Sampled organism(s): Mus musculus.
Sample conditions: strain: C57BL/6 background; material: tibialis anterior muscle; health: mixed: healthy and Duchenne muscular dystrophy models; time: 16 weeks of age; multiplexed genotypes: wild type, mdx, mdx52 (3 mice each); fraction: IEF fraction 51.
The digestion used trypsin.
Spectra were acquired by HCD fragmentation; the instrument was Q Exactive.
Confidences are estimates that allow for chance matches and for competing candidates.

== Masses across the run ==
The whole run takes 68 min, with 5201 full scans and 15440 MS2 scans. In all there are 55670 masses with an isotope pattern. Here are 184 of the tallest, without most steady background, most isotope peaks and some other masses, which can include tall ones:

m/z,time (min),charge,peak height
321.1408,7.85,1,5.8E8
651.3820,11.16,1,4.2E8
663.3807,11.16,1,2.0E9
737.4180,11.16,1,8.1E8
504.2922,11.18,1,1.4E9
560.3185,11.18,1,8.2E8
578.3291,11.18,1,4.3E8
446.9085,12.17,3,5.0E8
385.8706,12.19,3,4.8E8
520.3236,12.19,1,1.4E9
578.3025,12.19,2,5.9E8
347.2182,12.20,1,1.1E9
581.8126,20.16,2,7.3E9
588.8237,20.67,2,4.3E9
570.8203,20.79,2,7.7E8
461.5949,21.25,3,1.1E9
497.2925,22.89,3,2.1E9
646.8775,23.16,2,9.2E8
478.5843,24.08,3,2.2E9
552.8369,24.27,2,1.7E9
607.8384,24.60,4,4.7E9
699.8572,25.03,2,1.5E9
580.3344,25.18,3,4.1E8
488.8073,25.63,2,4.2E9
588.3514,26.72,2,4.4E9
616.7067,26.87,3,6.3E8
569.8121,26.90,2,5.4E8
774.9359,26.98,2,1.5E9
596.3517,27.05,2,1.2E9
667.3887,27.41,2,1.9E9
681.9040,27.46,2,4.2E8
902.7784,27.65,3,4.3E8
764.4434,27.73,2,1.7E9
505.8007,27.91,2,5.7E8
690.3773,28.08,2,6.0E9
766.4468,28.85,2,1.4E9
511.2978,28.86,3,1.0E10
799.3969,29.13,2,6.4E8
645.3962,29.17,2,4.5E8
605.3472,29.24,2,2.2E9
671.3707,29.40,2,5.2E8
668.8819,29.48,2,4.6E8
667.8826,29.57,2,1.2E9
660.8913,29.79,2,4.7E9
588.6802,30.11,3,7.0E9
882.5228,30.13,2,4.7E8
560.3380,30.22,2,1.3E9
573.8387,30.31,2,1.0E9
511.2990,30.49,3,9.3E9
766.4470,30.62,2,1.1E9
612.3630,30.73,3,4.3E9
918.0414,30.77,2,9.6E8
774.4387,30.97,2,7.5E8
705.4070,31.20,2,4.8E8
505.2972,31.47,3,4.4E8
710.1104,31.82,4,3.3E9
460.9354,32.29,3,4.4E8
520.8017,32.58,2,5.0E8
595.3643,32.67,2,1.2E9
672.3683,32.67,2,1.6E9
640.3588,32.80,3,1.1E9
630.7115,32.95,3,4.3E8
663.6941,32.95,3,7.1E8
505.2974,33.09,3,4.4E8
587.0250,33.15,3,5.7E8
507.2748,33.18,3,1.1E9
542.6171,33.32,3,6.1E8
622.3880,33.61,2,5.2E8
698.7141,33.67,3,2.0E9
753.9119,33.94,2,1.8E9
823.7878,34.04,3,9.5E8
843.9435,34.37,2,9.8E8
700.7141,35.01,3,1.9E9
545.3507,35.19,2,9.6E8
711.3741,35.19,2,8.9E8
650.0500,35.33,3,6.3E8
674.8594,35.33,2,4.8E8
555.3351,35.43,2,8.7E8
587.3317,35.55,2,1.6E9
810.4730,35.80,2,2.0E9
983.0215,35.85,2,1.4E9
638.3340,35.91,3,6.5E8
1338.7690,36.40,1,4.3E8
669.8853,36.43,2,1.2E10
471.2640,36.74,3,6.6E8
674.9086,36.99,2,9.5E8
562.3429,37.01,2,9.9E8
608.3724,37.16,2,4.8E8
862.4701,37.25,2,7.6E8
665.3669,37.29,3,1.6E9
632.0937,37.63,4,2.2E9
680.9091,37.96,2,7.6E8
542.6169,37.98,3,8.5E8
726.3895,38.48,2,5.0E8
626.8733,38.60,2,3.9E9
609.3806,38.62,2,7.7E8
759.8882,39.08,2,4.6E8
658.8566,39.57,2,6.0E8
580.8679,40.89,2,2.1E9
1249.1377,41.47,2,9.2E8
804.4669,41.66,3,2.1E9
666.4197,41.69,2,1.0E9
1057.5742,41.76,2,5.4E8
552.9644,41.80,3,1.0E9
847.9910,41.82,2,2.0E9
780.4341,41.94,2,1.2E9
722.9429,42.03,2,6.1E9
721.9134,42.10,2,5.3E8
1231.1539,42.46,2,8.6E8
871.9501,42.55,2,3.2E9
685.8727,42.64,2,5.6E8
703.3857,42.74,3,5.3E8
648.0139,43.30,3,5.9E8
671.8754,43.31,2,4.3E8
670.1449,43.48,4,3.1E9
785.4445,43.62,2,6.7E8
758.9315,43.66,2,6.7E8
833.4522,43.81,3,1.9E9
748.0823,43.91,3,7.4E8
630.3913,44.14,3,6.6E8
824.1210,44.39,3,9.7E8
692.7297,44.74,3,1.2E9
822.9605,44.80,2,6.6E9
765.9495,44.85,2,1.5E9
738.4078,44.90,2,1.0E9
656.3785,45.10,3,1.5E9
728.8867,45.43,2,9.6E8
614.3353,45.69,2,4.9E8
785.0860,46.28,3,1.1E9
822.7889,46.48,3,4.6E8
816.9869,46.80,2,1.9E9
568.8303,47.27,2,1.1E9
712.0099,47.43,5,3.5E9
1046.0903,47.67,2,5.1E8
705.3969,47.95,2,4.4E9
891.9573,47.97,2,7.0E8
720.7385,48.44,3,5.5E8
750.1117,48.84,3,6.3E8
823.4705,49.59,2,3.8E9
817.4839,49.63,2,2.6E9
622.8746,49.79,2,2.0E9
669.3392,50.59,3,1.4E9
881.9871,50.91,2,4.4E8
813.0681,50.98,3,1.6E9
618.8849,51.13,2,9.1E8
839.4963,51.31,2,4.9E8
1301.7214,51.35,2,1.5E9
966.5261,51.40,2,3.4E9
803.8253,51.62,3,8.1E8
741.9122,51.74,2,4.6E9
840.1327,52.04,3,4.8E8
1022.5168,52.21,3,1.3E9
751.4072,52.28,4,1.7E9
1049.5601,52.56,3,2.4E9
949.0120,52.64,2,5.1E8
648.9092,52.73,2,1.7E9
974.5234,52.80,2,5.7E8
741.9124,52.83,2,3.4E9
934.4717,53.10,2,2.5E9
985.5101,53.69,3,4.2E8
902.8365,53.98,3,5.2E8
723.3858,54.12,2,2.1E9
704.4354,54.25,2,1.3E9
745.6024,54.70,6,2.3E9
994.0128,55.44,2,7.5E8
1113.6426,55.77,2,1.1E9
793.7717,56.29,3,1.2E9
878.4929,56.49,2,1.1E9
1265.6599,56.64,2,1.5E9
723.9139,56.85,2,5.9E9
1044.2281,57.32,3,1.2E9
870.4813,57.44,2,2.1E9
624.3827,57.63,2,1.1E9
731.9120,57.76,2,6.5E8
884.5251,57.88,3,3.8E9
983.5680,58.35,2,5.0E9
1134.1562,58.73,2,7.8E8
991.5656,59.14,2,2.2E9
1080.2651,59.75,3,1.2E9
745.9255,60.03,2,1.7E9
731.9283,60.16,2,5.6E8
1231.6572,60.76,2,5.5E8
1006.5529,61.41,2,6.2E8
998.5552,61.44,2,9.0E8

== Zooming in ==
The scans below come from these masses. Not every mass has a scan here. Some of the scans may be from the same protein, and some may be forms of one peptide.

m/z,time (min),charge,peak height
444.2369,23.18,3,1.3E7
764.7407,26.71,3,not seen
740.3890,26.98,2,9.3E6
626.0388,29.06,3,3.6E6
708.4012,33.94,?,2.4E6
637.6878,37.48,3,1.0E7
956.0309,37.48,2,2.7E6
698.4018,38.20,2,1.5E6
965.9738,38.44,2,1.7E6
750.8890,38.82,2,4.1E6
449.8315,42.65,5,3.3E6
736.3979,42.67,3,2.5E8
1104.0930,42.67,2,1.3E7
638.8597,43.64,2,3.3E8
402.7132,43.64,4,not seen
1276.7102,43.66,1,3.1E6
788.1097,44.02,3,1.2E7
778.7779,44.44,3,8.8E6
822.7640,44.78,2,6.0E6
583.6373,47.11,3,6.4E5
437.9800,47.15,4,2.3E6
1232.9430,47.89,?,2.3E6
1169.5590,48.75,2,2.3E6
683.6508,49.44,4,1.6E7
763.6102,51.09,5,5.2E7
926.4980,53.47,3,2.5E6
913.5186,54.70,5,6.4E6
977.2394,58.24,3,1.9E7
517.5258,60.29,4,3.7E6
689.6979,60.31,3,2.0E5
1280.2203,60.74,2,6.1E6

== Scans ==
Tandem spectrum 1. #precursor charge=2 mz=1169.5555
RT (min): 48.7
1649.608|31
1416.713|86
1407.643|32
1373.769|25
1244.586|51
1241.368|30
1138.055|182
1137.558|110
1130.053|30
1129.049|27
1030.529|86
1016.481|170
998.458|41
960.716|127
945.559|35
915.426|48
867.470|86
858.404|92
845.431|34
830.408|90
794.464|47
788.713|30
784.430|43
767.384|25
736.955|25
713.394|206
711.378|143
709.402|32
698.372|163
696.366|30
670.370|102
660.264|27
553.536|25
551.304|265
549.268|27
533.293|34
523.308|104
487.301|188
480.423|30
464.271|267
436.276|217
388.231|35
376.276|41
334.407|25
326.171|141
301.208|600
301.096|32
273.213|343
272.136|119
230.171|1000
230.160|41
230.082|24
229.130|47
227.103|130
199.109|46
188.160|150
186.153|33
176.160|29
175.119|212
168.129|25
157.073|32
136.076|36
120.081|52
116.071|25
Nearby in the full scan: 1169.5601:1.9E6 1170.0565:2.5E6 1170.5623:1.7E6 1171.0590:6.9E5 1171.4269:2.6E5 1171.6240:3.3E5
Top hit: [+229.1629]-AYSFC[+57.0215]GTVEYM[+15.9949]APEVVNR
Confidence in the match: 99%
Competing matches: none found
Source protein: Ribosomal protein S6 kinase alpha-3 (Rps6ka3, P18654) (or a close relative)
What each peak is:
y_1	175.119
y_3	388.231
y_4	487.301
y_6	713.394
y_7	784.430
b_1	301.208
b_2	464.271
b_3	551.304
b_4	698.372
b_5	858.404
b_6	915.426
b_7	1016.481
b_9	1244.586
b_10	1407.643
y_2-NH3	272.136
y_6-NH3	696.366
y_8-CH4SO	867.470
y_9-CH4SO	1030.529
y_13-CH4SO	1416.713
b_3-H2O	533.293
b_7-H2O	998.458
a_1	273.213
a_2	436.276
a_3	523.308
a_5	830.408
precursor-CH4SO^2	1137.558
int PE-CO	199.109
int PE	227.103
int PEV	326.171
Imm-F	120.081
Imm-Y	136.076
intact tag	230.171
precursor-CH4SO^2 M+1	1138.055

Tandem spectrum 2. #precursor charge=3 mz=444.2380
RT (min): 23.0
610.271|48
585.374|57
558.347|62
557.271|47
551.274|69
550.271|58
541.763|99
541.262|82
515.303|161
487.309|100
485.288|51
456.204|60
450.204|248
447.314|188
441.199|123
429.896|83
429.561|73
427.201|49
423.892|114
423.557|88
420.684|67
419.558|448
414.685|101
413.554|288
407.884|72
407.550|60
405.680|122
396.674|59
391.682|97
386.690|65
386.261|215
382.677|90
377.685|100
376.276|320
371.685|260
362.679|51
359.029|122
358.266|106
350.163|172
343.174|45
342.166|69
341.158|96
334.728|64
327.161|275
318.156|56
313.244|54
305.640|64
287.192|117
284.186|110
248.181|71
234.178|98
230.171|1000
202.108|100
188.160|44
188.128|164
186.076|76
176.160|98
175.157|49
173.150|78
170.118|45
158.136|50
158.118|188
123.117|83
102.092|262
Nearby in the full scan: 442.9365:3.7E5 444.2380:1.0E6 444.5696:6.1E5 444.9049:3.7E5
Top hit: unknown

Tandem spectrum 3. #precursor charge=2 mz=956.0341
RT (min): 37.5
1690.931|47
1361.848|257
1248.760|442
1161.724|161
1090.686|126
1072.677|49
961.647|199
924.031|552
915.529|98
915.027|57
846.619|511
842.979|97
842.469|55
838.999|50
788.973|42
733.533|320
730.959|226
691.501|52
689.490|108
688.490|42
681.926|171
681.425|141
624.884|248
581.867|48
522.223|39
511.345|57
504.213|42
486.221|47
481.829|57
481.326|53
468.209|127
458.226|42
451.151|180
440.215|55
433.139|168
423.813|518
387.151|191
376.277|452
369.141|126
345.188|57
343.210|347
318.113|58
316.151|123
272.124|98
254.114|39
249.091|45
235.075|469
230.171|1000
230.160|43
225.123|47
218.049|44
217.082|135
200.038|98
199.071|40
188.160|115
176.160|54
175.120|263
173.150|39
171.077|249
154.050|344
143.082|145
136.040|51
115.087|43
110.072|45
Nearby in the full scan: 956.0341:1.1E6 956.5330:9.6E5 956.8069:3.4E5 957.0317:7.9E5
Top hit: SM[+15.9949]TDVLSAEDIK[+229.1629]K[+229.1629]
Confidence in the match: 99%
Competing matches: none found
Source protein: Parvalbumin alpha (Pvalb, P32848)
What each peak is:
y_1	376.277
y_2	733.533
y_3	846.619
y_4	961.647
y_5	1090.686
y_6	1161.724
y_7	1248.760
y_7^2	624.884
y_8	1361.848
y_8^2	681.425
y_9^2	730.959
y_11^2	838.999
b_2	235.075
b_4	451.151
y_5-H2O	1072.677
b_2-CH4SO	171.077
b_3-CH4SO	272.124
b_3-H2O	318.113
b_4-CH4SO	387.151
b_4-H2O	433.139
b_5-CH4SO	486.221
precursor-CH4SO^2	924.031
int TDV	316.151
intact tag	230.171
y_8^2 M+1	681.926

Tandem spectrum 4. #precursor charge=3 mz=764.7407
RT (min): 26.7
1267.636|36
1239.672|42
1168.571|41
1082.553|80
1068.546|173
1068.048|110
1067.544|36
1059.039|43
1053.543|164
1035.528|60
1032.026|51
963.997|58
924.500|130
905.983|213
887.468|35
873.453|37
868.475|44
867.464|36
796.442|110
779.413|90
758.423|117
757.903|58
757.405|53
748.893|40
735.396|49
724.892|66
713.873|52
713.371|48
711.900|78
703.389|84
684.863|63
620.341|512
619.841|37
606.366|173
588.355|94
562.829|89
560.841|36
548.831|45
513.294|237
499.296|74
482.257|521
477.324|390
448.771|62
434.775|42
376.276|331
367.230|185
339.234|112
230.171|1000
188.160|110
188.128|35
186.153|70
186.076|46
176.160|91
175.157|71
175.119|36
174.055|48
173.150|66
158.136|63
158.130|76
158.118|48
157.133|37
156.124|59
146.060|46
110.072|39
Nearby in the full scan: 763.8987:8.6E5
Top hit: [+229.1629]-HDGK[+229.1629]EVDEGAW[+3.9949]ETK[+229.1629]
Confidence in the match: 90%
Competing matches: none found
Source protein: Protein LYRIC (Mtdh, Q80WJ7)
What each peak is:
y_1	376.276
y_2	477.324
y_3	606.366
y_4	796.442
y_6	924.500
y_7	1053.543
y_8	1168.571
y_9	1267.636
y_12^2	905.983
b_1	367.230
b_2	482.257
b_4^2	448.771
b_5^2	513.294
b_6^2	562.829
b_7	1239.672
b_7^2	620.341
b_8^2	684.863
b_9^2	713.371
b_10^2	748.893
y_3-H2O	588.355
y_4-NH3	779.413
y_7-H2O	1035.528
y_11-H2O^2	868.475
a_1	339.234
Imm-H	110.072
intact tag	230.171
b_9^2 M+1	713.873

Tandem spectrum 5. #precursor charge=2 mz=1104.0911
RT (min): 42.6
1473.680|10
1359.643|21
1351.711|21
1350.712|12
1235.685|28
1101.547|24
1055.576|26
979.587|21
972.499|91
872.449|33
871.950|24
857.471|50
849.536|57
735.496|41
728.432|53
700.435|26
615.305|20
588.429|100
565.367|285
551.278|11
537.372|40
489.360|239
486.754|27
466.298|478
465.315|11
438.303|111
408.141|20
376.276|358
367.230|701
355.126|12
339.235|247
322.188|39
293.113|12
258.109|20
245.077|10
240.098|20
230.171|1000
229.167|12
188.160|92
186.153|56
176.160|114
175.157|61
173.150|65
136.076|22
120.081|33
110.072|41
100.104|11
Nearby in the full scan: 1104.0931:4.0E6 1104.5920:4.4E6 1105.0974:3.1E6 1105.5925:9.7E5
Top hit: [+229.1629]-HVVYEDEQENFVLK[+229.1629]
Confidence in the match: 99%
Competing matches: none found
Source protein: Obscurin (Obscn, A2AAJ9)
What each peak is:
y_1	376.276
y_2	489.360
y_3	588.429
y_4	735.496
y_5	849.536
y_8	1235.685
y_9	1350.712
b_1	367.230
b_2	466.298
b_3	565.367
b_4	728.432
b_5	857.471
b_6	972.499
b_7	1101.547
b_7^2	551.278
b_8^2	615.305
a_1	339.235
a_2	438.303
a_3	537.372
a_4	700.435
int EQ-H2O	240.098
int ED	245.077
int EQ	258.109
int YE	293.113
int YED	408.141
Imm-H	110.072
Imm-F	120.081
Imm-Y	136.076
intact tag	230.171

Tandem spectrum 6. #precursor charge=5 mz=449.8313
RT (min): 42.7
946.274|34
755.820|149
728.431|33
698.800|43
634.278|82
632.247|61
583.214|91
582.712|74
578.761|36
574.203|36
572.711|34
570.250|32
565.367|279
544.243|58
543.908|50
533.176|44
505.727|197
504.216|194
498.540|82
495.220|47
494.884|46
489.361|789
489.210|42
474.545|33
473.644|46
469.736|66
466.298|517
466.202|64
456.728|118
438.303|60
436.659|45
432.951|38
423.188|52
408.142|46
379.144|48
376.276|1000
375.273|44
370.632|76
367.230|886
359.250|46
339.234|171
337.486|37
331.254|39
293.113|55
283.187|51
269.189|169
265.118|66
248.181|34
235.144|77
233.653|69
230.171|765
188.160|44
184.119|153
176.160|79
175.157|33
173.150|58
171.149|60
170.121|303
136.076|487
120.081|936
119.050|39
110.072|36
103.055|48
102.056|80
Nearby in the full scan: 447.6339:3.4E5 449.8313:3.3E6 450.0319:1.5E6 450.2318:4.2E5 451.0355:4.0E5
Relative to scan 5, the neutral mass is about 37.95 Da heavier. Shared peaks include that scan's b_1, b_2, b_3, b_4, y_1 and y_2. Shifted by that mass, divided by the ion's charge: that scan's b_7^2 to 570.250, b_8^2 to 634.278.
Top hit: [+229.1629]-HVVYEDEQENFVLK[+229.1629] with a calcium ion in place of two protons (+37.947 Da); the site is not settled
Confidence in the match: 90%
Competing matches: none found
Source protein: Obscurin (Obscn, A2AAJ9)
What each peak is:
y_1	376.276
y_2	489.361
b_1	367.230
b_1^2	184.119
b_2	466.298
b_2^2	233.653
b_3	565.367
b_3^2	283.187
b_4	728.431
b_6^2	505.727
b_7^2	570.250
b_8^2	634.278
b_9^2	698.800
b_10^2	755.820
y_1-NH3	359.250
a_1	339.234
a_2	438.303
Imm-E	102.056
Imm-H	110.072
Imm-F	120.081
Imm-Y	136.076
intact tag	230.171

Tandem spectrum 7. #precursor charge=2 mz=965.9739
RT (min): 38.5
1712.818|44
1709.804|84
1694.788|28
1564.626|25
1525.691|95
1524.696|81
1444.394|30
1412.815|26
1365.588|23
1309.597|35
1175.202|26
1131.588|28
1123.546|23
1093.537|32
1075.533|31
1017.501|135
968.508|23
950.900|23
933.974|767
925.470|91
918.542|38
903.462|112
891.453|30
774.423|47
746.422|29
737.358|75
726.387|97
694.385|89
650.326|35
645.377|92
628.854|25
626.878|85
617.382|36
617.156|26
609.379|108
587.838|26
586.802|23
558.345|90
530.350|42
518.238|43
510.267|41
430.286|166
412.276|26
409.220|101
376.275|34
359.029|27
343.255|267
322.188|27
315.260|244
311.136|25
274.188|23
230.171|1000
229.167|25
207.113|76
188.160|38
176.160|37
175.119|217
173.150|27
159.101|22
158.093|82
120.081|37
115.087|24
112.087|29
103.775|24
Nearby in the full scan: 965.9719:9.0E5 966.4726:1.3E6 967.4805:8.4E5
Top hit: [+229.1629]-LSQSEENISGM[+15.9949]TSFR
Confidence in the match: 99%
Competing matches: none found
Source protein: E3 ubiquitin-protein ligase MYCBP2 (Mycbp2, Q7TPH6)
What each peak is:
y_1	175.119
y_2	322.188
y_3	409.220
y_4	510.267
b_1	343.255
b_2	430.286
b_3	558.345
b_4	645.377
b_5	774.423
b_6	903.462
b_7	1017.501
y_1-NH3	158.093
y_6-CH4SO	650.326
y_7-CH4SO	737.358
y_12-CH4SO	1309.597
y_14-CH4SO	1524.696
b_2-H2O	412.276
a_1	315.260
a_3	530.350
a_4	617.382
a_5	746.422
precursor-CH4SO^2	933.974
Imm-R-NH3	112.087
Imm-F	120.081
intact tag	230.171
y_14-CH4SO M+1	1525.691

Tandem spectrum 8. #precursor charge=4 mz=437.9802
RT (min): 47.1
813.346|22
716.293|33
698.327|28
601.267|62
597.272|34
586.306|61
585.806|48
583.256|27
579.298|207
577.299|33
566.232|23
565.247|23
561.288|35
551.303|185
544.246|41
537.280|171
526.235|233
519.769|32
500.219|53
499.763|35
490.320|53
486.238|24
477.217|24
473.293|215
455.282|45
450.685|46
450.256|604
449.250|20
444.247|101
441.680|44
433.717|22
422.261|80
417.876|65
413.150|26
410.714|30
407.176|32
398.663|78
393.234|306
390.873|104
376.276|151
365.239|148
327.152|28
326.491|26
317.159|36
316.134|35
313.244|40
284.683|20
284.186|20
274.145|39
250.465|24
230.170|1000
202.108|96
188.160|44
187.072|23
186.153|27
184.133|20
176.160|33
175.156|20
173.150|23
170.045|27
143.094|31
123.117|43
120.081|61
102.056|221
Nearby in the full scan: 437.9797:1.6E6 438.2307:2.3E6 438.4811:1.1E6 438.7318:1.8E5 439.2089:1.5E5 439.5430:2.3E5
Top hit: [+229.1629]-YGEPGEVFINK[+229.1629] with a calcium ion in place of two protons (+37.947 Da); the site is not settled
Confidence in the match: 90%
Competing matches: none found
Source protein: Splicing factor, proline- and glutamine-rich (Sfpq, Q8VIJ6)
What each peak is:
y_1	376.276
y_2	490.320
y_7^2	537.280
y_8^2	585.806
b_1	393.234
b_2	450.256
b_3	579.298
y_2-NH3	473.293
y_6-H2O^2	499.763
y_8-NH3^2	577.299
b_3-H2O	561.288
a_1	365.239
a_2	422.261
a_3	551.303
int GE	187.072
Imm-E	102.056
Imm-F	120.081
intact tag	230.170
y_8^2 M+1	586.306

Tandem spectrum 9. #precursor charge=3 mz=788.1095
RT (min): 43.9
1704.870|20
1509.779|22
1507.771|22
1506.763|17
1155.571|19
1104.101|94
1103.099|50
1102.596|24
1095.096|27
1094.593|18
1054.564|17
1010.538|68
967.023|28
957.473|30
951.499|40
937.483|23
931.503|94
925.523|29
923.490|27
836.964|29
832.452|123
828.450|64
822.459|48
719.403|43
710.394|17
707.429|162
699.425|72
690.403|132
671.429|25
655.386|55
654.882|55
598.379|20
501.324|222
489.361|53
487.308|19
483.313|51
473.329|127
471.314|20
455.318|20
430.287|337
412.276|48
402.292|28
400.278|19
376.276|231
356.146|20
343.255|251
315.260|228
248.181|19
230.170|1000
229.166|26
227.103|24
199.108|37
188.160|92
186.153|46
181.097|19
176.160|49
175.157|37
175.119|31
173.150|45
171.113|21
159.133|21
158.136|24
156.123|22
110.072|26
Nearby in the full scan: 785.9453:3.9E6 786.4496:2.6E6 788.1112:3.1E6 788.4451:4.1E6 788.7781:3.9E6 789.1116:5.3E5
Top hit: [+229.1629]-ISAPTPEEK[+229.1629]EDW[+31.9898]IK[+229.1629]
Confidence in the match: 90%
Competing matches: none found
Source protein: Cytohesin-1 (Cyth1, Q9QX11)
What each peak is:
y_1	376.276
y_2	489.361
y_3	707.429
y_4	822.459
y_5	951.499
y_6^2	654.882
y_7^2	719.403
y_9^2	832.452
y_11^2	931.503
y_12^2	967.023
y_13^2	1010.538
b_1	343.255
b_2	430.287
b_3	501.324
b_4	598.379
b_5	699.425
b_7	925.523
b_8	1054.564
b_11^2	828.450
b_12^2	937.483
y_3-NH3	690.403
y_7-H2O^2	710.394
b_2-H2O	412.276
b_3-H2O	483.313
a_1	315.260
a_2	402.292
a_3	473.329
a_5	671.429
int PT-CO	171.113
int PT-H2O	181.097
int PT	199.108
int PE	227.103
int PEE	356.146
int EK[+229.1629]	487.308
int PEEK[+229.1629]ED	957.473
intact tag	230.170
y_6^2 M+1	655.386

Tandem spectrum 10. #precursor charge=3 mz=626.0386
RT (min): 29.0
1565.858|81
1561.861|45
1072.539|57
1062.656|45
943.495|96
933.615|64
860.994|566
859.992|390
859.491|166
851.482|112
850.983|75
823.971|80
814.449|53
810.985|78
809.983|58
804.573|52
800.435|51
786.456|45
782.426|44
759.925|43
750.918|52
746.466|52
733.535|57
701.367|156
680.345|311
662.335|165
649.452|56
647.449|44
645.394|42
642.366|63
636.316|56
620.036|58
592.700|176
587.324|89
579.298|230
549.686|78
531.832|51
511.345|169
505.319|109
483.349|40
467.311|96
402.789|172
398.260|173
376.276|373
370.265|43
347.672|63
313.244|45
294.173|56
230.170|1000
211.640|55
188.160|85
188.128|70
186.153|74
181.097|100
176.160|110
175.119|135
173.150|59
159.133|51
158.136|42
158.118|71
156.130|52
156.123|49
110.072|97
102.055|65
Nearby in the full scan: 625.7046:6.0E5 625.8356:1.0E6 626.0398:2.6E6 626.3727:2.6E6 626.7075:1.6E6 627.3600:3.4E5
Top hit: [+229.1629]-EK[+100.0160]NLEEAK[+229.1629]K[+229.1629]
Confidence in the match: 90%
Competing matches: none found
Source protein: Asparagine--tRNA ligase, cytoplasmic (Nars1, Q8BP47)
What each peak is:
y_1	376.276
y_2	733.535
y_3	804.573
y_3^2	402.789
y_4	933.615
y_4^2	467.311
y_5	1062.656
y_5^2	531.832
y_7^2	645.394
b_2	587.324
b_3	701.367
b_4	814.449
b_5	943.495
b_6	1072.539
b_8^2	750.918
a_4	786.456
precursor-H2O^3	620.036
Imm-E	102.055
intact tag	230.170

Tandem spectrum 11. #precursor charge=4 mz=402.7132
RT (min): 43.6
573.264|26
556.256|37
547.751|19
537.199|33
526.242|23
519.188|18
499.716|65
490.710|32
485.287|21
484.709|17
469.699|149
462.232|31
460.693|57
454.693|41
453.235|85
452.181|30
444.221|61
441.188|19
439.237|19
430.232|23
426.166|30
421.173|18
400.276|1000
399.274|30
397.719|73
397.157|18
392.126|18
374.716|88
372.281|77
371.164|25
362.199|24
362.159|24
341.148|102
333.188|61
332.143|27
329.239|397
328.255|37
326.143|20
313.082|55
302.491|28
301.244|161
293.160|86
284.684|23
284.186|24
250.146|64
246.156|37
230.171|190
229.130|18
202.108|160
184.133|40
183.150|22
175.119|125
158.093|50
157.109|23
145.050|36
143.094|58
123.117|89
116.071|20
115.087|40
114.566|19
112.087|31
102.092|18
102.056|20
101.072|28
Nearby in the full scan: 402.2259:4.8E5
Top hit: [+229.1629]-VAPLGAELQESAR plus a calcium ion in place of two protons (+37.947 Da), site not determined
Confidence in the match: 90%
Competing matches: none found
Source protein: Apolipoprotein A-I (Apoa1, Q00623)
What each peak is:
y_1	175.119
y_2	246.156
y_3	333.188
y_6^2	371.164
y_9^2	499.716
y_10^2	556.256
b_1	329.239
b_2	400.276
y_1-H2O	157.109
y_1-NH3	158.093
y_2-NH3	229.130
y_6-H2O^2	362.159
y_9-H2O^2	490.710
a_1	301.244
a_2	372.281
Imm-Q	101.072
Imm-E	102.056
Imm-R-NH3	112.087
intact tag	230.171

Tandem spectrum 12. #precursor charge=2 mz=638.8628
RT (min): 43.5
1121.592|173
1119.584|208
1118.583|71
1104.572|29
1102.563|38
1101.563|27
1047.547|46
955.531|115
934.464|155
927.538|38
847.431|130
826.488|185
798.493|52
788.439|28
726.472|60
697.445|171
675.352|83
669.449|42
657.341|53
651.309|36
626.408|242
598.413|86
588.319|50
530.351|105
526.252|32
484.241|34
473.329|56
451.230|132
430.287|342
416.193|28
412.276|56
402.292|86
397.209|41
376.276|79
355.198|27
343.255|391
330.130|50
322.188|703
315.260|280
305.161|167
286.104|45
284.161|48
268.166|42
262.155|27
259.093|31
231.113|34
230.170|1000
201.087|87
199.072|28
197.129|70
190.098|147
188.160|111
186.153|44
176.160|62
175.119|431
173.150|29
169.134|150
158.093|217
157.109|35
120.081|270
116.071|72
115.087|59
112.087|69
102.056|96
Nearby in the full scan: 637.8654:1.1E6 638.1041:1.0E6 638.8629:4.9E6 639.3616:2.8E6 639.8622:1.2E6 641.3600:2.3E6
Top hit: [+229.1629]-LSPVAEEFR
Confidence in the match: 99%
Competing matches: none found
Source protein: Apolipoprotein A-I (Apoa1, Q00623)
What each peak is:
y_1	175.119
y_2	322.188
y_3	451.230
y_5	651.309
y_7	847.431
y_8	934.464
b_1	343.255
b_2	430.287
b_4	626.408
b_5	697.445
b_6	826.488
b_7	955.531
y_1-H2O	157.109
y_1-NH3	158.093
y_2-NH3	305.161
b_2-H2O	412.276
a_1	315.260
a_2	402.292
a_4	598.413
a_5	669.449
a_6	798.493
a_7	927.538
int PV-CO	169.134
int PV	197.129
int AE	201.087
int EE	259.093
int PVA	268.166
int SPV	284.161
int AEE	330.130
int SPVA	355.198
int PVAE	397.209
int PVAEE	526.252
Imm-E	102.056
Imm-R-NH3	112.087
Imm-F	120.081
intact tag	230.170

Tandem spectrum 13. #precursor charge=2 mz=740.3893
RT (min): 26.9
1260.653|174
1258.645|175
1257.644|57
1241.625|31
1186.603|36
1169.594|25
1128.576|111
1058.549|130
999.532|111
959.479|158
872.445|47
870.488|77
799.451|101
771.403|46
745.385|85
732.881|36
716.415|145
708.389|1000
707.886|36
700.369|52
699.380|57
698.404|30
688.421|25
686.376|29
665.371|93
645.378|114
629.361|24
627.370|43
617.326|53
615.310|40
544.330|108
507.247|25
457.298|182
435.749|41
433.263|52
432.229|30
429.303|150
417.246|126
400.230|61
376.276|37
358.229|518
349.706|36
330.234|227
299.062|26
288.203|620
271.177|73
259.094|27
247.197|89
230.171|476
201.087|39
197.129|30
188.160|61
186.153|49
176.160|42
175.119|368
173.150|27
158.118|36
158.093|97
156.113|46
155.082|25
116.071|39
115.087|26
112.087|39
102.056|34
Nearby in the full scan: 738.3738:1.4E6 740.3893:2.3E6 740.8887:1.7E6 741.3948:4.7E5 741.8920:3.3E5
Top hit: [+229.1629]-QVSTAM[+15.9949]AEEIR
Confidence in the match: 99%
Competing matches: none found
Source protein: Mitofusin-2 (Mfn2, Q80U63)
What each peak is:
y_1	175.119
y_2	288.203
y_3	417.246
y_5	617.326
b_1	358.229
b_2	457.298
b_3	544.330
b_4	645.378
b_5	716.415
y_1-NH3	158.093
y_2-NH3	271.177
y_7-CH4SO	771.403
y_8-CH4SO	872.445
y_9-CH4SO	959.479
y_10-CH4SO	1058.549
b_4-H2O	627.370
b_5-H2O	698.404
b_6-CH4SO	799.451
b_7-CH4SO	870.488
b_8-CH4SO	999.532
b_9-CH4SO	1128.576
a_1	330.234
a_2	429.303
a_5	688.421
precursor-CH4SO^2	708.389
int AE	201.087
int EE	259.094
Imm-E	102.056
Imm-R-NH3	112.087
intact tag	230.171

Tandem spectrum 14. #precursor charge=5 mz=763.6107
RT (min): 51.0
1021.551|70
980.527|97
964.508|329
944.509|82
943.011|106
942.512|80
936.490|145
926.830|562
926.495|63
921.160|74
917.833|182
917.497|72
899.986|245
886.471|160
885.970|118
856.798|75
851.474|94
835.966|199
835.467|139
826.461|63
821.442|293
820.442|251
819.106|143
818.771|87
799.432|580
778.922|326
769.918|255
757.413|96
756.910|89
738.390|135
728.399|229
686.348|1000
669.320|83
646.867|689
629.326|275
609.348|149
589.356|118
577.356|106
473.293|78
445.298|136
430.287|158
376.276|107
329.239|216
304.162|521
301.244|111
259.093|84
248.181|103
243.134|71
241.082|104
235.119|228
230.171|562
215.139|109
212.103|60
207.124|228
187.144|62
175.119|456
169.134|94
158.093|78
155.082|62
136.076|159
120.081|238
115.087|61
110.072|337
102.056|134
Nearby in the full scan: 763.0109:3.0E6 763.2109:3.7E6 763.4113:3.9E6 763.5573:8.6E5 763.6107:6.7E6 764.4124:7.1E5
Top hit: [+229.1629]-VTFQDK[+229.1629]DYTIEEIEAGRLPNPHLGPVEER as its M+3 isotope
Confidence in the match: 99%
Competing matches: none found
Source protein: Dysferlin (Dysf, Q9ESD7)
What each peak is:
y_1	175.119
y_2	304.162
y_5	629.326
y_6	686.348
y_7	799.432
y_8	936.490
y_13^2	757.413
y_15^2	821.442
y_16^2	885.970
y_17^2	942.512
b_1	329.239
b_2	430.287
b_3	577.356
b_5	820.442
b_6^2	589.356
b_7^2	646.867
b_8^2	728.399
b_9^2	778.922
b_10^2	835.467
b_11^2	899.986
b_12^2	964.508
b_17^3	818.771
b_20^3	926.830
y_1-NH3	158.093
y_6-NH3	669.320
b_9-H2O^2	769.918
b_10-H2O^2	826.461
a_1	301.244
int GP	155.082
int TI-CO	187.144
int PH-CO	207.124
int PN	212.103
int TI	215.139
int PH	235.119
int EE-H2O	241.082
int IE	243.134
int EE	259.093
int DK[+229.1629]-CO	445.298
int DK[+229.1629]	473.293
Imm-E	102.056
Imm-H	110.072
Imm-F	120.081
Imm-Y	136.076
intact tag	230.171
b_17^3 M+1	819.106
b_10^2 M+1	835.966
y_16^2 M+1	886.471
y_17^2 M+1	943.011

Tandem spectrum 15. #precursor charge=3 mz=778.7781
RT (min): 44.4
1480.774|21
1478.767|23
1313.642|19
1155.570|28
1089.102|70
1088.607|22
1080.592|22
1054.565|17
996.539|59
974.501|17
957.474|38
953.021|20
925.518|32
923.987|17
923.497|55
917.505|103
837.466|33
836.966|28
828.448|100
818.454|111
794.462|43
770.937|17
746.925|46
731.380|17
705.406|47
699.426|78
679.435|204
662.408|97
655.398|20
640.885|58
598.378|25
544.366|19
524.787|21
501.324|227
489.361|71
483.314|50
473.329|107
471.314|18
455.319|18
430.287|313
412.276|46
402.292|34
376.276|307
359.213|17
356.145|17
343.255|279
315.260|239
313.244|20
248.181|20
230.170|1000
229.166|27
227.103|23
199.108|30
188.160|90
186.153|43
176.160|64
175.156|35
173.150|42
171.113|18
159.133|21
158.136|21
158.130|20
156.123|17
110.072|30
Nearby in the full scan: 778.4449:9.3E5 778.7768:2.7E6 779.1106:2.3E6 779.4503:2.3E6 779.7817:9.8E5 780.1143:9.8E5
Relative to scan 9, this peptide measures about 27.99 Da lighter. Shared peaks include scan 9's b_3, b_4, b_5, b_7, b_8, b_11^2, y_1 and y_2. Shifted by that mass, divided by the ion's charge: that scan's y_3 to 679.435, y_4 to 794.462, y_5 to 923.497, y_6^2 to 640.885, y_7^2 to 705.406.
Top hit: [+229.1629]-ISAPTPEEK[+229.1629]EDW[+3.9949]IK[+229.1629]
Confidence in the match: 90%
Competing matches: none found
Source protein: Cytohesin-1 (Cyth1, Q9QX11)
What each peak is:
y_1	376.276
y_2	489.361
y_3	679.435
y_4	794.462
y_5	923.497
y_6^2	640.885
y_7^2	705.406
y_9^2	818.454
y_11^2	917.505
y_12^2	953.021
y_13^2	996.539
b_1	343.255
b_2	430.287
b_3	501.324
b_4	598.378
b_5	699.426
b_7	925.518
b_8	1054.565
b_10^2	770.937
b_11^2	828.448
y_3-NH3	662.408
b_2-H2O	412.276
b_3-H2O	483.314
a_1	315.260
a_2	402.292
a_3	473.329
int PT-CO	171.113
int PT	199.108
int PE	227.103
int PEE	356.145
int EK[+229.1629]ED	731.380
int PEEK[+229.1629]ED	957.474
intact tag	230.170

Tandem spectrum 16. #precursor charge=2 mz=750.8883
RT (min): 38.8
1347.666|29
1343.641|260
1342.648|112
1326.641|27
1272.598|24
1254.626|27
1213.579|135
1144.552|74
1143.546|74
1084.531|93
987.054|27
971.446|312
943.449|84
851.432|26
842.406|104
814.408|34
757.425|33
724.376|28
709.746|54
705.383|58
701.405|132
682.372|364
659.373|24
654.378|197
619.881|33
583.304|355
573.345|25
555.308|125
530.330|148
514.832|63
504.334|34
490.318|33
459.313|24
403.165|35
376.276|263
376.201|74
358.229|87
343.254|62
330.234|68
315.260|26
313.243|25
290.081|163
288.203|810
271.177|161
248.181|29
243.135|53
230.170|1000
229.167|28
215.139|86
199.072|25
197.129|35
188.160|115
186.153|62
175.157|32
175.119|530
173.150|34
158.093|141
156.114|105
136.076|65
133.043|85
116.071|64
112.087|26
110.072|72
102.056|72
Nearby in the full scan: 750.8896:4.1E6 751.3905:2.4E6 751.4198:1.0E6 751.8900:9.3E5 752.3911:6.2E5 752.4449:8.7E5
Top hit: [+229.1629]-QD[-18.0106]GAVC[+57.0215]ELEIR
Confidence in the match: 85%
Competing matches: none found
Source protein: Obscurin (Obscn, A2AAJ9)
What each peak is:
y_1	175.119
y_2	288.203
y_4	530.330
y_5	659.373
y_10	1143.546
b_1	358.229
b_4	583.304
b_5	682.372
b_6	842.406
b_7	971.446
b_8	1084.531
b_9	1213.579
y_1-NH3	158.093
y_2-NH3	271.177
a_1	330.234
a_4	555.308
a_5	654.378
a_6	814.408
a_7	943.449
int EL-CO	215.139
int EL	243.135
int C[+57.0215]E	290.081
int C[+57.0215]EL	403.165
Imm-E	102.056
Imm-R-NH3	112.087
Imm-C(cam)	133.043
intact tag	230.170
y_10 M+1	1144.552

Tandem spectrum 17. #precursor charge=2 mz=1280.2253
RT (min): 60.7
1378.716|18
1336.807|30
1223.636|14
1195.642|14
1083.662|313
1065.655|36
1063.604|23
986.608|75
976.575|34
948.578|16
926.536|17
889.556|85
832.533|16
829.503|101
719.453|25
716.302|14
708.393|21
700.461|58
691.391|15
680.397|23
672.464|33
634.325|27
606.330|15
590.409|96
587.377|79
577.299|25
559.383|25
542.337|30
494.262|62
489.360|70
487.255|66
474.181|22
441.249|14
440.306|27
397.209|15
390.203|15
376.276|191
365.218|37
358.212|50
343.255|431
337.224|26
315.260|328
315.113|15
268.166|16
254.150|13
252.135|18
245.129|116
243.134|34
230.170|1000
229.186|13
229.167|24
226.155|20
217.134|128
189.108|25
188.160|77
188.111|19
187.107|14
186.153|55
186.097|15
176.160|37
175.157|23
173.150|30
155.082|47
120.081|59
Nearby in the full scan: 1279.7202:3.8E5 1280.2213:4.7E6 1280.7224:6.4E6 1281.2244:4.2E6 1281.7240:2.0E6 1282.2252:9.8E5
Top hit: [+229.1629]-IPFLEFSC[+57.0215]PGVPPGLETLK[+229.1629]
Confidence in the match: 99%
Competing matches: none found
Source protein: Sulfotransferase 1A1 (Sult1a1, P52840)
What each peak is:
y_1	376.276
y_2	489.360
y_3	590.409
y_4	719.453
y_5	832.533
y_6	889.556
y_7	986.608
y_8	1083.662
y_11	1336.807
b_1	343.255
b_2	440.306
b_3	587.377
b_4	700.461
b_5	829.503
b_6	976.575
b_7	1063.604
b_8	1223.636
y_8-H2O	1065.655
a_1	315.260
a_3	559.383
a_4	672.464
a_6	948.578
a_8	1195.642
int PG	155.082
int PF-CO	217.134
int LE	243.134
int PF	245.129
int PPG	252.135
int PGV	254.150
int PGL	268.166
int C[+57.0215]PG	315.113
int PFL	358.212
int PPGL	365.218
int FLE	390.203
int PGLE	397.209
int PFLE	487.255
int PPGLE	494.262
int PFLEF	634.325
Imm-F	120.081
intact tag	230.170

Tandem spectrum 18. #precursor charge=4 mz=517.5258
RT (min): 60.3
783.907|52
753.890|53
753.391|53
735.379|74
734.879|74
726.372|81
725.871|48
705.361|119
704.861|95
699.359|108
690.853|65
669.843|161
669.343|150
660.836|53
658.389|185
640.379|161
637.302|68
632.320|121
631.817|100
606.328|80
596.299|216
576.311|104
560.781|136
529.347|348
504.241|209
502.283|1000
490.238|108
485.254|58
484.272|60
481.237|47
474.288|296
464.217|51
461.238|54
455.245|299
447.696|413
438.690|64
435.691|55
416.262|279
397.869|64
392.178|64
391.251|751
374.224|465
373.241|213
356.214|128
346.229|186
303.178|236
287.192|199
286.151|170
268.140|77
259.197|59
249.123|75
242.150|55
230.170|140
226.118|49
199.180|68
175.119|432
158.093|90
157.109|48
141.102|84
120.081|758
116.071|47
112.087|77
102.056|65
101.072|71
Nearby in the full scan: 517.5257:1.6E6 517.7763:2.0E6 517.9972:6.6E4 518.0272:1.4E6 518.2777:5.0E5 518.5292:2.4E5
Top hit: [+229.1629]-GSQPAGELLAAFELIQR with a calcium ion in place of two protons (+37.947 Da) (unlocalised)
Confidence in the match: 90%
Competing matches: none found
Source protein: Dysferlin (Dysf, Q9ESD7)
What each peak is:
y_1	175.119
y_2	303.178
y_3	416.262
y_4	529.347
y_5	658.389
y_12^2	699.359
y_13^2	734.879
b_1	287.192
b_2	374.224
b_3	502.283
y_1-H2O	157.109
y_1-NH3	158.093
y_2-NH3	286.151
y_5-H2O	640.379
y_12-NH3^2	690.853
y_13-H2O^2	725.871
b_2-H2O	356.214
b_3-H2O	484.272
b_3-NH3	485.254
a_1	259.197
a_2	346.229
a_3	474.288
int QP	226.118
int IQ	242.150
int AFEL	461.238
Imm-Q	101.072
Imm-E	102.056
Imm-R-NH3	112.087
Imm-F	120.081
intact tag	230.170
y_13-H2O^2 M+1	726.372
y_13^2 M+1	735.379

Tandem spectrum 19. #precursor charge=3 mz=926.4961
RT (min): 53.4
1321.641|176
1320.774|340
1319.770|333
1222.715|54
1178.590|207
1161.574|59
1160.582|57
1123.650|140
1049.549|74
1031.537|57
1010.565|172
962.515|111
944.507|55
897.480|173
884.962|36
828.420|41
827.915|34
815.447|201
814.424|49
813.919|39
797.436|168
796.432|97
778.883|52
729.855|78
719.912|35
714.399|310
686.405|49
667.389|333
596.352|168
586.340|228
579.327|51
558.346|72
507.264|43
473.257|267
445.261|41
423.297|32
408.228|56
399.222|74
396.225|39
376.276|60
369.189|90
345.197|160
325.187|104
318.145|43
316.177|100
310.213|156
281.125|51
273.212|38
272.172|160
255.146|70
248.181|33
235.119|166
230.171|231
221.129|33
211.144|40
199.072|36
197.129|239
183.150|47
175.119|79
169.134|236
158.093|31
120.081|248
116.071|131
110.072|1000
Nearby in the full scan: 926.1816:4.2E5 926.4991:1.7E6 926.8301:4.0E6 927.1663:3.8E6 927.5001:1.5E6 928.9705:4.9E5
Top hit: [+229.1629]-DQLQTFSEE[+14.0157]HPVLLTEAPLNPR
Confidence in the match: 90%
Competing matches: none found
Source protein: Alpha-centractin (Actr1a, P61164)
What each peak is:
y_1	175.119
y_2	272.172
y_5	596.352
y_6	667.389
y_7	796.432
y_8	897.480
y_9	1010.565
y_10	1123.650
y_11	1222.715
y_12	1319.770
b_1	345.197
b_2	473.257
b_3	586.340
b_4	714.399
b_5	815.447
b_6	962.515
b_7	1049.549
b_8	1178.590
b_9	1321.641
b_10^2	729.855
b_12^2	827.915
y_1-NH3	158.093
y_2-NH3	255.146
y_3-NH3	369.189
y_5-NH3	579.327
y_13-H2O^2	719.912
b_5-H2O	797.436
b_6-H2O	944.507
b_7-H2O	1031.537
b_8-H2O	1160.582
b_8-NH3	1161.574
a_2	445.261
a_3	558.346
a_4	686.405
int PV-CO	169.134
int PL-CO	183.150
int PV	197.129
int PL	211.144
int HP	235.119
int E[+14.0157]H	281.125
int PVL	310.213
int PLN	325.187
int APLN	396.225
int PVLL	423.297
Imm-H	110.072
Imm-F	120.081
intact tag	230.171
b_12^2 M+1	828.420
y_12 M+1	1320.774

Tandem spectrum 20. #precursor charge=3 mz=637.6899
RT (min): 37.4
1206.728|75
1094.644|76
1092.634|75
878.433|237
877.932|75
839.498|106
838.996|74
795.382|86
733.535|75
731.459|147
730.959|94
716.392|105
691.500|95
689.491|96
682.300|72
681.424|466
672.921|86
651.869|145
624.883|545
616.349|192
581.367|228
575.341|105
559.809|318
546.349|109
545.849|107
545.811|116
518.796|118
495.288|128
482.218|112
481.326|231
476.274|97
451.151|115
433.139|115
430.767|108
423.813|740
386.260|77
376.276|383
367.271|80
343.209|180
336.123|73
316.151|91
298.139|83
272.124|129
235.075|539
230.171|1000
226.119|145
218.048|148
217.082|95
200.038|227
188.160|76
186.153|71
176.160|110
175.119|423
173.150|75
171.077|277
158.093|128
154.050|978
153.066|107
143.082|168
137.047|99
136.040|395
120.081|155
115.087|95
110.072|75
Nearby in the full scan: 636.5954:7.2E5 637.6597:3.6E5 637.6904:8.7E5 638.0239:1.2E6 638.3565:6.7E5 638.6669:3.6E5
The same neutral mass as scan 3, at another charge and at about the same time. Recurring here: that scan's b_2, b_4, y_1, y_2, y_7^2, y_8^2, y_9^2 and y_11^2.
Top hit: SM[+15.9949]TDVLSAEDIK[+229.1629]K[+229.1629]
Confidence in the match: 99%
Competing matches: none found
Source protein: Parvalbumin alpha (Pvalb, P32848)
What each peak is:
y_1	376.276
y_2	733.535
y_2^2	367.271
y_3^2	423.813
y_4^2	481.326
y_5^2	545.849
y_6^2	581.367
y_7^2	624.883
y_8^2	681.424
y_9^2	730.959
y_11^2	838.996
b_2	235.075
b_3	336.123
b_4	451.151
b_2-CH4SO	171.077
b_3-CH4SO	272.124
b_4-H2O	433.139
int TDV-H2O	298.139
int TDV	316.151
intact tag	230.171
y_5^2 M+1	546.349
y_9^2 M+1	731.459
y_11^2 M+1	839.498

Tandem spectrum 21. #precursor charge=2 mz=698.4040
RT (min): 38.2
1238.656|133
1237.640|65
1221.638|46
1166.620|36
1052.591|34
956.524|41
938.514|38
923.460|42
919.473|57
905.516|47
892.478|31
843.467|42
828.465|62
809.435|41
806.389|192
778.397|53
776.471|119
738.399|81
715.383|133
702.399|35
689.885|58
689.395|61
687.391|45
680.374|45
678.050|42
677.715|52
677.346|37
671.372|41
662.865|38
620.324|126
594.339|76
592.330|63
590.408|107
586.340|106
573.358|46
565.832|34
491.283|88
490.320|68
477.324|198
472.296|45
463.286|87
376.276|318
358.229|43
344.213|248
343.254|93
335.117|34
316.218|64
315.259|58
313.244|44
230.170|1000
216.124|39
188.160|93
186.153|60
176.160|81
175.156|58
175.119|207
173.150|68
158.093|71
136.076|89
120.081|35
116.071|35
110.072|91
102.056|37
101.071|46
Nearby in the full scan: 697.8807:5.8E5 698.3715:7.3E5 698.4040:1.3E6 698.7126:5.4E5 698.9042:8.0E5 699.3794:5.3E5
Top hit: [+229.1629]-NFEGEITK[+229.1629]
Confidence in the match: 90%
Competing matches: none found
Source protein: Protein disulfide-isomerase (P4hb, P09103)
What each peak is:
y_1	376.276
y_2	477.324
y_3	590.408
y_5	776.471
y_6	905.516
y_7	1052.591
b_1	344.213
b_2	491.283
b_3	620.324
b_4	677.346
b_5	806.389
b_6	919.473
a_1	316.218
a_2	463.286
a_3	592.330
a_5	778.397
precursor-H2O^2	689.395
precursor-NH3^2	689.885
Imm-E	102.056
Imm-F	120.081
intact tag	230.170

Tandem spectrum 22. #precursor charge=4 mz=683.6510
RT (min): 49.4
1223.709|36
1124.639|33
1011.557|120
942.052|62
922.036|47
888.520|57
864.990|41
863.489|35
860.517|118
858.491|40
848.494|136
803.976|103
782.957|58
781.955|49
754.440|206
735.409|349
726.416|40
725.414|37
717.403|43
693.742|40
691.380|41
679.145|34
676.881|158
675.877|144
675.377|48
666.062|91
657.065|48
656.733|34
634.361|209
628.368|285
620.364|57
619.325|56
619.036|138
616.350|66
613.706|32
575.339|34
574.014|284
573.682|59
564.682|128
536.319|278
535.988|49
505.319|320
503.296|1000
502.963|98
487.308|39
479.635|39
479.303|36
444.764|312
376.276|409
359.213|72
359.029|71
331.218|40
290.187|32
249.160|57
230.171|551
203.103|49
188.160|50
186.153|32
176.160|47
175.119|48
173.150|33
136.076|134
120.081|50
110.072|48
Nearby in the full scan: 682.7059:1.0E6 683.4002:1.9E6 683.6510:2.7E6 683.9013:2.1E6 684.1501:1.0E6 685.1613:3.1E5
Top hit: [+229.1629]-EGK[+229.1629]DFK[+229.1629]DVIYLTEEK[+229.1629] as its M+1 isotope
Confidence in the match: 99%
Competing matches: none found
Source protein: Ubiquitin-protein ligase E3A (Ube3a, O08759)
What each peak is:
y_1	376.276
y_2	505.319
y_3	634.361
y_4	735.409
y_5	848.494
y_6	1011.557
y_7	1124.639
y_8	1223.709
y_11^2	922.036
b_1	359.213
b_4	888.520
b_4^2	444.764
b_7^2	754.440
b_7^3	503.296
b_8^2	803.976
b_8^3	536.319
b_9^2	860.517
b_9^3	574.014
b_10^2	942.052
b_10^3	628.368
b_11^3	666.062
y_2-H2O	487.308
y_3-H2O	616.350
y_4-H2O	717.403
a_1	331.218
precursor-NH3^4	679.145
int K[+229.1629]DF	620.364
Imm-F	120.081
Imm-Y	136.076
intact tag	230.171

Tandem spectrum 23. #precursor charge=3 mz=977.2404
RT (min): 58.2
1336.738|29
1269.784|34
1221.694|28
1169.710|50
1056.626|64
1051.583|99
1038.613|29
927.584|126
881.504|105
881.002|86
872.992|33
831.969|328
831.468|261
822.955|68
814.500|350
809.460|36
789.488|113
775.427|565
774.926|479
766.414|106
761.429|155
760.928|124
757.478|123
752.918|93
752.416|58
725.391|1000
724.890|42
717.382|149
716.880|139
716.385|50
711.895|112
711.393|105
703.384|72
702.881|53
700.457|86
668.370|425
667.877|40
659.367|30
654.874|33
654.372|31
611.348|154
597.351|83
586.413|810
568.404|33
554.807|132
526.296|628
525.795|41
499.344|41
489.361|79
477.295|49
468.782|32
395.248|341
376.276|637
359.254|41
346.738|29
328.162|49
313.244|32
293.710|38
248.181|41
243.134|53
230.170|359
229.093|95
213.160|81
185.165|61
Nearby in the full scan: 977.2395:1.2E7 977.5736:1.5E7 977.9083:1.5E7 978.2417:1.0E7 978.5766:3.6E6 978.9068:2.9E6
Top hit: [+229.1629]-K[+229.1629]SDFN[+0.9840]GLNNVLVIELGGNPLK[+229.1629]
Confidence in the match: 99%
Competing matches: none found
Source protein: Decorin (Dcn, P28654)
What each peak is:
y_1	376.276
y_2	489.361
y_3	586.413
y_3^2	293.710
y_4	700.457
y_5	757.478
y_6	814.500
y_7	927.584
y_8	1056.626
y_9	1169.710
b_3	789.488
b_3^2	395.248
b_4^2	468.782
b_5	1051.583
b_5^2	526.296
b_6^2	554.807
b_7	1221.694
b_7^2	611.348
b_8^2	668.370
b_9^2	725.391
b_10^2	774.926
b_11^2	831.468
b_12^2	881.002
y_1-NH3	359.254
y_3-H2O	568.404
y_8-H2O	1038.613
b_8-H2O^2	659.367
b_9-H2O^2	716.385
b_9-NH3^2	716.880
b_10-NH3^2	766.414
b_11-NH3^2	822.955
int VL-CO	185.165
int VL	213.160
int NN	229.093
int IE	243.134
int NNV	328.162
intact tag	230.170
b_9-NH3^2 M+1	717.382
b_10^2 M+1	775.427
b_11^2 M+1	831.969
b_12^2 M+1	881.504

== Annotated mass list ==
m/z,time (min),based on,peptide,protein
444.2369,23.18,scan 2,no label,-
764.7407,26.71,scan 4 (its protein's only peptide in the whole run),[+229.1629]-HDGK[+229.1629]EVDEGAW[+3.9949]ETK[+229.1629],Mtdh (rests on one peptide)
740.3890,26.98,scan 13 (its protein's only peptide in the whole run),[+229.1629]-QVSTAM[+15.9949]AEEIR,Mfn2 (rests on one peptide)
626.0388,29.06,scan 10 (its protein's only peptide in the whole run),[+229.1629]-EK[+100.0160]NLEEAK[+229.1629]K[+229.1629],Nars1 (rests on one peptide)
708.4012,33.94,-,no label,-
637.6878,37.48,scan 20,SM[+15.9949]TDVLSAEDIK[+229.1629]K[+229.1629],Pvalb
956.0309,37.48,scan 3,SM[+15.9949]TDVLSAEDIK[+229.1629]K[+229.1629],Pvalb
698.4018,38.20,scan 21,[+229.1629]-NFEGEITK[+229.1629],P4hb
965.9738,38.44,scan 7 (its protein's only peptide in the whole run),[+229.1629]-LSQSEENISGM[+15.9949]TSFR,Mycbp2 (rests on one peptide)
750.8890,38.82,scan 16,[+229.1629]-QD[-18.0106]GAVC[+57.0215]ELEIR,Obscn
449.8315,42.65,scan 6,[+229.1629]-HVVYEDEQENFVLK[+229.1629] with a calcium ion in place of two protons (+37.947 Da) (unlocalised),Obscn
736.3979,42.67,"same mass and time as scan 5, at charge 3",[+229.1629]-HVVYEDEQENFVLK[+229.1629],Obscn
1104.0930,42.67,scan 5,[+229.1629]-HVVYEDEQENFVLK[+229.1629],Obscn
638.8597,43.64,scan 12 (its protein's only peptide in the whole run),[+229.1629]-LSPVAEEFR,Apoa1 (rests on one peptide)
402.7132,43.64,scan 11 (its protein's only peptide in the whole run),[+229.1629]-VAPLGAELQESAR + a calcium ion in place of two protons (+37.947 Da) (site open),Apoa1 (rests on one peptide)
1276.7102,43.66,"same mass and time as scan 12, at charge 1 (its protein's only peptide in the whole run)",[+229.1629]-LSPVAEEFR,Apoa1 (rests on one peptide)
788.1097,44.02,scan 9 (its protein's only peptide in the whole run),[+229.1629]-ISAPTPEEK[+229.1629]EDW[+31.9898]IK[+229.1629],Cyth1 (rests on one peptide)
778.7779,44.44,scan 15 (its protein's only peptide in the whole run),[+229.1629]-ISAPTPEEK[+229.1629]EDW[+3.9949]IK[+229.1629],Cyth1 (rests on one peptide)
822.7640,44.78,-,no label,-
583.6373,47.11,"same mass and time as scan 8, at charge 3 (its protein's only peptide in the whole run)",[+229.1629]-YGEPGEVFINK[+229.1629] + a calcium ion in place of two protons (+37.947 Da) (site open),Sfpq (rests on one peptide)
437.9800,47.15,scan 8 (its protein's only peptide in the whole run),"[+229.1629]-YGEPGEVFINK[+229.1629] and a calcium ion in place of two protons (+37.947 Da), position not fixed by the fragments",Sfpq (rests on one peptide)
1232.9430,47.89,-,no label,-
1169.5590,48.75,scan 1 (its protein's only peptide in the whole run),[+229.1629]-AYSFC[+57.0215]GTVEYM[+15.9949]APEVVNR,Rps6ka3 (or a close relative) (rests on one peptide)
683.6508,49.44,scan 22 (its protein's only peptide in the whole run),[+229.1629]-EGK[+229.1629]DFK[+229.1629]DVIYLTEEK[+229.1629] as its M+1 isotope,Ube3a (rests on one peptide)
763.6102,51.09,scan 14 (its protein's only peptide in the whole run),[+229.1629]-VTFQDK[+229.1629]DYTIEEIEAGRLPNPHLGPVEER as its M+3 isotope,Dysf (rests on one peptide)
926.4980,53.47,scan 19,[+229.1629]-DQLQTFSEE[+14.0157]HPVLLTEAPLNPR,Actr1a
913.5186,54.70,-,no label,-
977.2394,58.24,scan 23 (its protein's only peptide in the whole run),[+229.1629]-K[+229.1629]SDFN[+0.9840]GLNNVLVIELGGNPLK[+229.1629],Dcn (rests on one peptide)
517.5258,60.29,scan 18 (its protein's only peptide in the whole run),[+229.1629]-GSQPAGELLAAFELIQR with a calcium ion in place of two protons (+37.947 Da) (unlocalised),Dysf (rests on one peptide)
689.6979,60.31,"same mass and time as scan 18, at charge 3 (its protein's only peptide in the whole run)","[+229.1629]-GSQPAGELLAAFELIQR and a calcium ion in place of two protons (+37.947 Da), position not fixed by the fragments",Dysf (rests on one peptide)
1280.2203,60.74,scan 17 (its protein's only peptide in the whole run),[+229.1629]-IPFLEFSC[+57.0215]PGVPPGLETLK[+229.1629],Sult1a1 (rests on one peptide)

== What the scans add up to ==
- Scans 5, 6 and 16: 2 peptides of Obscurin (Obscn, A2AAJ9). These scans cover residues 282-295 and 4795-4805 of its 8886 residues.
- Scans 11 and 12: 2 peptides of Apolipoprotein A-I (Apoa1, Q00623). These scans cover residues 142-154 and 164-172 of its 264 residues.
- Scans 14 and 18: 2 peptides of Dysferlin (Dysf, Q9ESD7). These scans cover residues 1273-1289 and 1731-1759 of its 2090 residues.